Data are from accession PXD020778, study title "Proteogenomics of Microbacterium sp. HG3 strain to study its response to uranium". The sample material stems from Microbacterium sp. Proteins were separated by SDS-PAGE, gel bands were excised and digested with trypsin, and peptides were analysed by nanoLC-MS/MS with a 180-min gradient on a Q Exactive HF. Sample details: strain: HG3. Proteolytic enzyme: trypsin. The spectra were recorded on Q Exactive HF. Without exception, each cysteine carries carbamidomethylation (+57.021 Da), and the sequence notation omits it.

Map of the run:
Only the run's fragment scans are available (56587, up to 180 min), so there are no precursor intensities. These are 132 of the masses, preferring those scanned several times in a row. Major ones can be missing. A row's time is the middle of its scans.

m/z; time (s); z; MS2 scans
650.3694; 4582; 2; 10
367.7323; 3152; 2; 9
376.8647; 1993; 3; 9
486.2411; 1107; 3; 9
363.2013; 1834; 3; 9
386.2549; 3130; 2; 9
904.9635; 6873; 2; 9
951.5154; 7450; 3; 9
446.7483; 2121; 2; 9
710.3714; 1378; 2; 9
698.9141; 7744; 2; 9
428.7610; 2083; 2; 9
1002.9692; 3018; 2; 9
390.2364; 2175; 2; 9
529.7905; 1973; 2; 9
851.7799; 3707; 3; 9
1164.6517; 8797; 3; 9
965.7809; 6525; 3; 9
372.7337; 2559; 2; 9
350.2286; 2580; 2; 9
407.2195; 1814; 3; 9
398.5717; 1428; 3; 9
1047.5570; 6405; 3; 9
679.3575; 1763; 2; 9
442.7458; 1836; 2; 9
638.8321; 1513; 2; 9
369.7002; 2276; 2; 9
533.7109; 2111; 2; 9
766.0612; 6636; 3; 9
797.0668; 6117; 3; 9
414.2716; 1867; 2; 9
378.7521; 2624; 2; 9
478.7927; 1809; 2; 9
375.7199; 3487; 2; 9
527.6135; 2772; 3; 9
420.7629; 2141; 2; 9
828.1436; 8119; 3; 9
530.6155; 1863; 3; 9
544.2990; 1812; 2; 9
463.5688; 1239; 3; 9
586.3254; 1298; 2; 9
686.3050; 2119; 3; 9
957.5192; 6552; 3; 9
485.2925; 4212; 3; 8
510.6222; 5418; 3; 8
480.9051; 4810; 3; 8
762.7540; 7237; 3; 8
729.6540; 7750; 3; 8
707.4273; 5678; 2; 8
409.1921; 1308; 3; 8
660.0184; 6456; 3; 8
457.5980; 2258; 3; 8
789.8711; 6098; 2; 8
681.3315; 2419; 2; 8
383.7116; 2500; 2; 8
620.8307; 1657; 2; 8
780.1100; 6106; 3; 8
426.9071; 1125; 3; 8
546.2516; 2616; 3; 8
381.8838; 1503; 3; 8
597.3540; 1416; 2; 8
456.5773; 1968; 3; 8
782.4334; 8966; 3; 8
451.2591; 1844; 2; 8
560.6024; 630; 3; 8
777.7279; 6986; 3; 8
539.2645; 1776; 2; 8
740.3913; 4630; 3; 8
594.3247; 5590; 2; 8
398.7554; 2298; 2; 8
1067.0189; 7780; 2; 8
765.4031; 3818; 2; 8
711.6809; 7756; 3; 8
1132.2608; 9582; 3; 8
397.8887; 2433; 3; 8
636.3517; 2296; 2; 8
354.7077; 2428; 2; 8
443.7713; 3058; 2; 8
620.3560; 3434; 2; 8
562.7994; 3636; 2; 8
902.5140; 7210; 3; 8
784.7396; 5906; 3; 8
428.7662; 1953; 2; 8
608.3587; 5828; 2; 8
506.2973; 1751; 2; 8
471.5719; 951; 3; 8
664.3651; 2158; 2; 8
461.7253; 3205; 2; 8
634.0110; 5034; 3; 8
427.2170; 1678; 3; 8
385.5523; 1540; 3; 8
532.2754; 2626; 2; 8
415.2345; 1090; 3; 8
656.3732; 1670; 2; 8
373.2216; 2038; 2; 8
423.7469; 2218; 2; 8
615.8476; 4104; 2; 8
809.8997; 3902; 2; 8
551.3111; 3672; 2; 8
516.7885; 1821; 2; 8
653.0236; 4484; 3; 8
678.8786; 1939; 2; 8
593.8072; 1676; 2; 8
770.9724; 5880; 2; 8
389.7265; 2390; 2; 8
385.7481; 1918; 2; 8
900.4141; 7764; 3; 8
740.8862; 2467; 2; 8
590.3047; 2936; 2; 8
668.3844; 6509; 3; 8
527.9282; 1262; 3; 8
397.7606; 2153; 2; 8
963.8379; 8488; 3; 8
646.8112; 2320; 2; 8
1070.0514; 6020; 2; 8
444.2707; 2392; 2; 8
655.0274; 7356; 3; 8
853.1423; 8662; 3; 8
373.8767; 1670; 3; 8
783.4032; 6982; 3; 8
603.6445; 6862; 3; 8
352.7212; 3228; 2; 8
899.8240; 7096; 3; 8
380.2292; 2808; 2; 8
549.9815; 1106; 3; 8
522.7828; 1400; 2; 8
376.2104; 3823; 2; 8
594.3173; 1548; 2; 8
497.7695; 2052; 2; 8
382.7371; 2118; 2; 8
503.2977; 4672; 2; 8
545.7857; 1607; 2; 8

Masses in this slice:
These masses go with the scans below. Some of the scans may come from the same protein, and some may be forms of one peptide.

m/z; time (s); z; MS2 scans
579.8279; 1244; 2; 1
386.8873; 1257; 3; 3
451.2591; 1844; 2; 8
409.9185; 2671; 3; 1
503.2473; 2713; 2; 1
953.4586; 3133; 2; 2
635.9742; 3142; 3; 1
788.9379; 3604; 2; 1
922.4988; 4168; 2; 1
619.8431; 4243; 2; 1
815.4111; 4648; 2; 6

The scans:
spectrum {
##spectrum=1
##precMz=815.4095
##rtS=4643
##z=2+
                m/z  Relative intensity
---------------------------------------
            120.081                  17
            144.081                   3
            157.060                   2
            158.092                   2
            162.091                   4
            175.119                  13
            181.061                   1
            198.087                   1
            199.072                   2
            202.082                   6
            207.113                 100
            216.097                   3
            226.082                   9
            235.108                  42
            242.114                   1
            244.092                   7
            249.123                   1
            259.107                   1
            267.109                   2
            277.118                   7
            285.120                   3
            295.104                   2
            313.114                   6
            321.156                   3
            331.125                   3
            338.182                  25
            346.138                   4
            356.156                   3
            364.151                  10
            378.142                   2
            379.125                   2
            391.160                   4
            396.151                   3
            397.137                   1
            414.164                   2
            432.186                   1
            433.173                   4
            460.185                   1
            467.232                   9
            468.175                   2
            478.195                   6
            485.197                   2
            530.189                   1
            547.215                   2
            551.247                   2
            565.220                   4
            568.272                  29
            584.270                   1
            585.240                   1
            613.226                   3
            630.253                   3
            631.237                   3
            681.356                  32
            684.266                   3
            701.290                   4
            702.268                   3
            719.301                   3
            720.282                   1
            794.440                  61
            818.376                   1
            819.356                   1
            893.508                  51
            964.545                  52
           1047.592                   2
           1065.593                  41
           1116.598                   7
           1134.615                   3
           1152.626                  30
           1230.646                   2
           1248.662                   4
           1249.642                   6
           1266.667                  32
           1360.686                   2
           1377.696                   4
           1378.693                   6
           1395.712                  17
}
ID: SFENSTAVLLTEYR 0.99
Source protein: 50S ribosomal protein L10 (rplJ, A0ACD4B453, Microbacterium maritypicum)
Assignments:
120.081: imm. F
158.092: y(1)-NH3
175.119: y(1)
202.082: int. NS
207.113: a(2)
216.097: int. EN-CO
226.082: int. EN-H2O
235.108: b(2)
244.092: int. EN
249.123: int. FE-CO
259.107: int. FE-H2O
277.118: int. FE
313.114: int. ENS-H2O
321.156: y(2)-NH3
331.125: int. ENS
338.182: y(2)
346.138: b(3)-H2O
364.151: b(3)
391.160: int. FEN
460.185: b(4)-H2O
478.195: b(4)
547.215: b(5)-H2O
551.247: y(4)-NH3
565.220: b(5)
568.272: y(4)
681.356: y(5)
719.301: b(7)-H2O
720.282: b(7)-NH3
794.440: y(6)
819.356: b(8)-NH3
893.508: y(7)
964.545: y(8)
1047.592: y(9)-H2O
1065.593: y(9)
1134.615: y(10)-H2O
1152.626: y(10)
1248.662: y(11)-H2O
1249.642: y(11)-NH3
1266.667: y(11)
1377.696: y(12)-H2O
1378.693: y(12)-NH3
1395.712: y(12)

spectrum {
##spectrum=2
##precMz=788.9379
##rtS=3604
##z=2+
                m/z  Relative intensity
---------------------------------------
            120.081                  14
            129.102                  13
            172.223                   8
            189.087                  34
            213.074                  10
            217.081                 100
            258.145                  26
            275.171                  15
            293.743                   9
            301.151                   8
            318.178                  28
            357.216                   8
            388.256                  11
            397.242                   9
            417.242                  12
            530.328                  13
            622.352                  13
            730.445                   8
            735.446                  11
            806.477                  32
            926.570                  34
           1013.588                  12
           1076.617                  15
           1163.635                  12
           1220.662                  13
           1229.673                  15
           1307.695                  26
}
ID: VGISGSGNVAIYAIQK 0.99
Source protein: NADP-specific glutamate dehydrogenase (gdhA, A0ACD4B3I3, Microbacterium maritypicum)
Assignments:
129.102: a(2)
258.145: y(2)-NH3
275.171: y(2)
357.216: b(4)
388.256: y(3)
622.352: y(5)
735.446: y(6)
806.477: y(7)
1076.617: y(10)
1163.635: y(11)
1220.662: y(12)
1307.695: y(13)
Likely co-fragmented peptide: SEMSESPVTVIVNGK [z=2] - b(2) 217.081, y(3) 318.178, y(4) 417.242, y(5) 530.328, y(7) 730.445, y(9) 926.570, y(12) 1229.673

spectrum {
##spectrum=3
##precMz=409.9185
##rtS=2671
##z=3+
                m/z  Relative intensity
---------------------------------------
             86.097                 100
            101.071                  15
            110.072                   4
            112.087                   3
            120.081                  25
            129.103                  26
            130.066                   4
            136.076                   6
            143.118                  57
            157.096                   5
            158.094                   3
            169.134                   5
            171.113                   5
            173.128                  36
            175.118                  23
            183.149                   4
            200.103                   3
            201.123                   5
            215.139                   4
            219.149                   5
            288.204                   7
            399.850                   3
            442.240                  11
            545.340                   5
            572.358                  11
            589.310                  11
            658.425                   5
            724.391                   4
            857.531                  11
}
ID: GLTVAQLKELR 0.99
Source protein: 50S ribosomal protein L10 (rplJ, A0ACD4B453, Microbacterium maritypicum)
Assignments:
86.097: imm. L/I
101.071: imm. Q
112.087: imm. R-NH3
143.118: a(2)
158.094: y(1)-NH3
171.113: b(2)
173.128: int. TV-CO
175.118: y(1)
200.103: int. AQ
201.123: int. TV
215.139: int. LT
288.204: y(2)
545.340: y(4)
658.425: y(5)
857.531: y(7)

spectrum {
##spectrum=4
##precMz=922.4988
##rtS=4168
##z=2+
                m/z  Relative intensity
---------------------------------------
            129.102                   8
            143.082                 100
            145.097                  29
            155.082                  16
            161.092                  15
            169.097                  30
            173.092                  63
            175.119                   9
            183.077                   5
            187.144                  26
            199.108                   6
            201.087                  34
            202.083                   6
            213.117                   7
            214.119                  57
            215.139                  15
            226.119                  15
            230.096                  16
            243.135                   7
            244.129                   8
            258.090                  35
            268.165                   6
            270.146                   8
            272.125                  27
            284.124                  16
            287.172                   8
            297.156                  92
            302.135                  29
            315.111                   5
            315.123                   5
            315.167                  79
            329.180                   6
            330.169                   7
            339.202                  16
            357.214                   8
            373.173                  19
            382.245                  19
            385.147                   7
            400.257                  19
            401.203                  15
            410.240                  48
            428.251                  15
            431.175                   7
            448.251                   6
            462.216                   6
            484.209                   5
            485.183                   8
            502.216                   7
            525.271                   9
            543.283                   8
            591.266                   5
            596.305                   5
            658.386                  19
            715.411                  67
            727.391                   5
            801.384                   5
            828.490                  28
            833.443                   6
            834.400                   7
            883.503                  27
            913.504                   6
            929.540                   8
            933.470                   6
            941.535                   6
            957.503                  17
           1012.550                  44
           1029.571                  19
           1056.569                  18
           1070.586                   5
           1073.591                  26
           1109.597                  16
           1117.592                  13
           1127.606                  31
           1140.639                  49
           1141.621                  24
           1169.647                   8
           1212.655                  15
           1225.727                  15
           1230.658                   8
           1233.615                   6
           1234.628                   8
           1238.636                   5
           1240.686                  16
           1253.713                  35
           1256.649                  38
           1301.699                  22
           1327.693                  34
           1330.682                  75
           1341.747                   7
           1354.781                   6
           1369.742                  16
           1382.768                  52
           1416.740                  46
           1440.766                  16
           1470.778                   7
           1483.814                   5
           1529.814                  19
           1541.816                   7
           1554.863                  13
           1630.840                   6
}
ID: AAATIDALREKLETAEAA 0.90
Source protein: 50S ribosomal protein L10 (rplJ, A0ACD4B453, Microbacterium maritypicum)
Assignments:
143.082: b(2)
145.097: int. AT-CO
155.082: int. AT-H2O
161.092: y(2)
173.092: int. AT
183.077: int. AE-H2O
187.144: int. TI-CO
201.087: int. AE
214.119: b(3)
215.139: int. TI
226.119: int. AAT-H2O
243.135: int. LE
244.129: int. AAT
272.125: y(3)-H2O
284.124: int. ETA-H2O
287.172: a(4)
297.156: b(4)-H2O
302.135: int. ETA
315.167: b(4)
330.169: int. TID
357.214: int. AATI
373.173: int. TAEA
400.257: a(5)
401.203: int. ATID
410.240: b(5)-H2O
428.251: b(5)
431.175: int. ETAE
462.216: y(5)
525.271: b(6)-H2O
543.283: b(6)
591.266: y(6)
596.305: b(7)-H2O
727.391: b(8)
833.443: b(16)-H2O^2
883.503: b(9)
913.504: p-H2O^2
1012.550: b(10)
1117.592: y(10)
1140.639: b(11)
1212.655: y(11)-H2O
1225.727: a(12)
1230.658: y(11)
1253.713: b(12)
1301.699: y(12)
1382.768: b(13)
1416.740: y(13)
1483.814: b(14)
1529.814: y(14)
1554.863: b(15)
1630.840: y(15)
Likely co-fragmented peptide: AGVTTQEFVSNNSVPCGSTIGPITATR [z=3] - y(1) 175.119, b(4) 329.180, y(4) 448.251, y(6) 658.386, y(7) 715.411, y(8) 828.490, b(8) 834.400, y(9) 929.540, b(9) 933.470, y(11) 1073.591, y(13) 1330.682

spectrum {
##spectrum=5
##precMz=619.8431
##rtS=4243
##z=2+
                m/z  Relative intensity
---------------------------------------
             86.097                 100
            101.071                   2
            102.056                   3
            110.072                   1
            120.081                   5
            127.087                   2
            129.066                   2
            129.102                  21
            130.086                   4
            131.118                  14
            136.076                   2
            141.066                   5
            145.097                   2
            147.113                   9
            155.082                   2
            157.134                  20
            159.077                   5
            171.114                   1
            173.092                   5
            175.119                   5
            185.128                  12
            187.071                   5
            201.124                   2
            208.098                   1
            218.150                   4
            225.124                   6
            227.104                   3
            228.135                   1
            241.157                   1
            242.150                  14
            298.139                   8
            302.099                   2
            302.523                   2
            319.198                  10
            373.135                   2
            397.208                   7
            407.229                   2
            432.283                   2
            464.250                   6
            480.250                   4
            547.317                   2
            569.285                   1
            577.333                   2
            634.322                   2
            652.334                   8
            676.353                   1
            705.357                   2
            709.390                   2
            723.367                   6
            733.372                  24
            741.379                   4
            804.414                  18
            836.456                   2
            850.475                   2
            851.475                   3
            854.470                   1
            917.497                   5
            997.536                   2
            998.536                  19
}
ID: IQFSSVLGPYK 0.99
Source protein: NADP-specific glutamate dehydrogenase (gdhA, A0ACD4B3I3, Microbacterium maritypicum)
Assignments:
86.097: imm. L/I
101.071: imm. Q
120.081: imm. F
129.102: y(1)-H2O
130.086: y(1)-NH3
136.076: imm. Y
147.113: y(1)
225.124: b(2)-NH3
242.150: b(2)
407.229: y(3)
464.250: y(4)
577.333: y(5)
850.475: y(8)
997.536: y(9)

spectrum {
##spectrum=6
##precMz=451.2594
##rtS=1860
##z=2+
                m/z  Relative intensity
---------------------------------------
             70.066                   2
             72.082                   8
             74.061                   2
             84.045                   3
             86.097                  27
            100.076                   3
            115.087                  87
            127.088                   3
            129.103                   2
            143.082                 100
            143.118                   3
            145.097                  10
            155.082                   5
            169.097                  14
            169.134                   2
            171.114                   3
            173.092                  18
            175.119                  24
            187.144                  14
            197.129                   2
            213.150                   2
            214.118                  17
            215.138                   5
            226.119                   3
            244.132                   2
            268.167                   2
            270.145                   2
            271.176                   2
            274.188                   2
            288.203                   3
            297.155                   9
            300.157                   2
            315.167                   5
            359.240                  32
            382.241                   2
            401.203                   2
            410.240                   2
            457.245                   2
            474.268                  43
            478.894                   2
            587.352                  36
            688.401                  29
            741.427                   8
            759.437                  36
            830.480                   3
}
Relative to scan 4, the neutral mass is about 942.48 Da lighter. Recurring here: that scan's b(2), b(3) and b(4). Shifted by that mass: scan 4's y(10) to 175.119 (y(1) here), y(13) to 474.268 (y(4) here).
ID: AAATIDALR 0.99
Source protein: 50S ribosomal protein L10 (rplJ, A0ACD4B453, Microbacterium maritypicum)
Assignments:
74.061: imm. T
86.097: imm. L/I
115.087: a(2)
143.082: b(2)
145.097: int. AT-CO
155.082: int. AT-H2O
173.092: int. AT
175.119: y(1)
187.144: int. TI-CO
197.129: int. TI-H2O
214.118: b(3)
215.138: int. TI
226.119: int. AAT-H2O
244.132: int. AAT
271.176: y(2)-NH3
288.203: y(2)
297.155: b(4)-H2O
300.157: int. IDA
315.167: b(4)
359.240: y(3)
401.203: int. ATID
410.240: b(5)-H2O
457.245: y(4)-NH3
474.268: y(4)
587.352: y(5)
688.401: y(6)
741.427: y(7)-H2O
759.437: y(7)
830.480: y(8)

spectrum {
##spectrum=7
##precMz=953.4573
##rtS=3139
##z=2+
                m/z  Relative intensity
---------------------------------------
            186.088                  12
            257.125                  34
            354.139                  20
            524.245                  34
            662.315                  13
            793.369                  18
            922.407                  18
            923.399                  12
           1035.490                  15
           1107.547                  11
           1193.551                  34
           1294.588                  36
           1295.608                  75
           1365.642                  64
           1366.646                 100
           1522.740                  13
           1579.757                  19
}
ID: AANAGGVATSALEMSQNASR 0.90
Source protein: NADP-specific glutamate dehydrogenase (gdhA, A0ACD4B3I3, Microbacterium maritypicum)
Assignments:
186.088: int. AN
257.125: b(3)
524.245: b(7)-NH3
662.315: y(6)
793.369: y(7)
922.407: y(8)
1035.490: y(9)
1193.551: y(11)
1294.588: y(12)
1365.642: y(13)
1366.646: y(13) 13C

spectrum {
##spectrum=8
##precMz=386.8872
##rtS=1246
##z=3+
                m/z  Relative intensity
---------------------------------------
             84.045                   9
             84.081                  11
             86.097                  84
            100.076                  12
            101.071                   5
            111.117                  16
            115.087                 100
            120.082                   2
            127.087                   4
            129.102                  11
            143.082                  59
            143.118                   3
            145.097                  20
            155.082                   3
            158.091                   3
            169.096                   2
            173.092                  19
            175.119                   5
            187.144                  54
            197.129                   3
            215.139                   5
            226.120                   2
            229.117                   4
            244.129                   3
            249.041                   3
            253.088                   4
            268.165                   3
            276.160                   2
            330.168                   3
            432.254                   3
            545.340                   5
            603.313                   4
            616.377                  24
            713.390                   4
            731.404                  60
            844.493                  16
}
Relative to scan 6, the neutral mass is about 257.14 Da heavier. The peaks in common include that scan's b(2). Moved by the same mass: scan 6's y(1) to 432.254 (y(3) here), y(2) to 545.340 (y(4) here), y(3) to 616.377 (y(5) here), y(4) to 731.404 (y(6) here), y(5) to 844.493 (y(7) here).
ID: AAATIDALREK 0.98
Source protein: 50S ribosomal protein L10 (rplJ, A0ACD4B453, Microbacterium maritypicum)
Assignments:
84.045: imm. E-H2O
84.081: imm. K-NH3
86.097: imm. L/I
115.087: a(2)
129.102: y(1)-H2O
143.082: b(2)
145.097: int. AT-CO
155.082: int. AT-H2O
173.092: int. AT
187.144: int. TI-CO
197.129: int. TI-H2O
215.139: int. TI
226.120: int. AAT-H2O
229.117: int. ID
244.129: int. AAT
276.160: y(2)
330.168: int. TID
432.254: y(3)
545.340: y(4)
616.377: y(5)
713.390: y(6)-H2O
731.404: y(6)
844.493: y(7)

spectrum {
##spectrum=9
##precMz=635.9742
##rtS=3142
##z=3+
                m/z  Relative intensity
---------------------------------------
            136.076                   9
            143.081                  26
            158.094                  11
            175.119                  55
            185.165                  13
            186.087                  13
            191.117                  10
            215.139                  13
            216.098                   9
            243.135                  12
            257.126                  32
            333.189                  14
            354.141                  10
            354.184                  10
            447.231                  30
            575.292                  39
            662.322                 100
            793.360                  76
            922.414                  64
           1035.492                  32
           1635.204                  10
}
Same neutral mass as scan 7, in a different charge state and at about the same time. The peaks in common include that scan's b(3), y(6), y(7), y(8) and y(9).
ID: AANAGGVATSALEMSQNASR 0.99
Source protein: NADP-specific glutamate dehydrogenase (gdhA, A0ACD4B3I3, Microbacterium maritypicum)
Assignments:
143.081: b(2)
158.094: y(1)-NH3
175.119: y(1)
186.087: int. AN
215.139: int. LE-CO
216.098: int. SQ
243.135: int. LE
257.126: b(3)
333.189: y(3)
447.231: y(4)
575.292: y(5)
662.322: y(6)
793.360: y(7)
922.414: y(8)
1035.492: y(9)

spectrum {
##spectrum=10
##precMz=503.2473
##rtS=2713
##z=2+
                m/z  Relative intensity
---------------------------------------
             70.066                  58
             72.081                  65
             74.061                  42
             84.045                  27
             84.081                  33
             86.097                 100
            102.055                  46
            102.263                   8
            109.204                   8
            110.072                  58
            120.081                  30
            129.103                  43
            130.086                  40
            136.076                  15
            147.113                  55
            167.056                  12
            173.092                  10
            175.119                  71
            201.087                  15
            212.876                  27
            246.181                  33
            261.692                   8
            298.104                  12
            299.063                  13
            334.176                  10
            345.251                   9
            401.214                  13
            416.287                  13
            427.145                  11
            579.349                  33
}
ID: [-17.0265]-QDAEYAVVK 0.99
Source protein: 50S ribosomal protein L10 (rplJ, A0ACD4B453, Microbacterium maritypicum)
Assignments:
72.081: imm. V
84.045: a(1)
84.081: imm. K-NH3
102.055: imm. E
129.103: y(1)-H2O
130.086: y(1)-NH3
136.076: imm. Y
147.113: y(1)
246.181: y(2)
298.104: b(3)
334.176: int. YAV
345.251: y(3)
416.287: y(4)
427.145: b(4)
579.349: y(5)

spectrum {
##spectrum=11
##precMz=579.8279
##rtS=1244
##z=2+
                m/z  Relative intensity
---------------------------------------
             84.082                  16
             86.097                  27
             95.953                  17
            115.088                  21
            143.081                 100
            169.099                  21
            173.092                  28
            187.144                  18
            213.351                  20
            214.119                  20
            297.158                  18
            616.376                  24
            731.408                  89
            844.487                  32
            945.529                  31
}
The same neutral mass as scan 8, in a different charge state and at about the same time. Recurring here: that scan's b(2), y(5), y(6) and y(7).
ID: AAATIDALREK 0.99
Source protein: 50S ribosomal protein L10 (rplJ, A0ACD4B453, Microbacterium maritypicum)
Assignments:
84.082: imm. K-NH3
86.097: imm. L/I
115.088: a(2)
143.081: b(2)
173.092: int. AT
214.119: b(3)
297.158: b(4)-H2O
616.376: y(5)
731.408: y(6)
844.487: y(7)
945.529: y(8)

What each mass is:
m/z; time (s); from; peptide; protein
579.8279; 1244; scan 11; AAATIDALREK; rplJ
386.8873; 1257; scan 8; AAATIDALREK; rplJ
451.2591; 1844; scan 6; AAATIDALR; rplJ
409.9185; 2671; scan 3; GLTVAQLKELR; rplJ
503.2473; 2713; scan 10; [-17.0265]-QDAEYAVVK; rplJ
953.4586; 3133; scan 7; AANAGGVATSALEMSQNASR; gdhA
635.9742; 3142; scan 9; AANAGGVATSALEMSQNASR; gdhA
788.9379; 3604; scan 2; VGISGSGNVAIYAIQK; gdhA
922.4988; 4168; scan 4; AAATIDALREKLETAEAA; rplJ
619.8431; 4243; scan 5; IQFSSVLGPYK; gdhA
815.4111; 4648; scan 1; SFENSTAVLLTEYR; rplJ

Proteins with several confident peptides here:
- Scans 1, 3, 4, 6, 8, 10 and 11: 6 peptides of 50S ribosomal protein L10 (rplJ, A0ACD4B453, Microbacterium maritypicum). These scans cover residues 14-38, 43-51 and 145-162 of its 162 residues.
- Scans 2, 5, 7 and 9: 3 peptides of NADP-specific glutamate dehydrogenase (gdhA, A0ACD4B3I3, Microbacterium maritypicum). These scans cover residues 91-101, 245-260 and 379-398 of its 456 residues.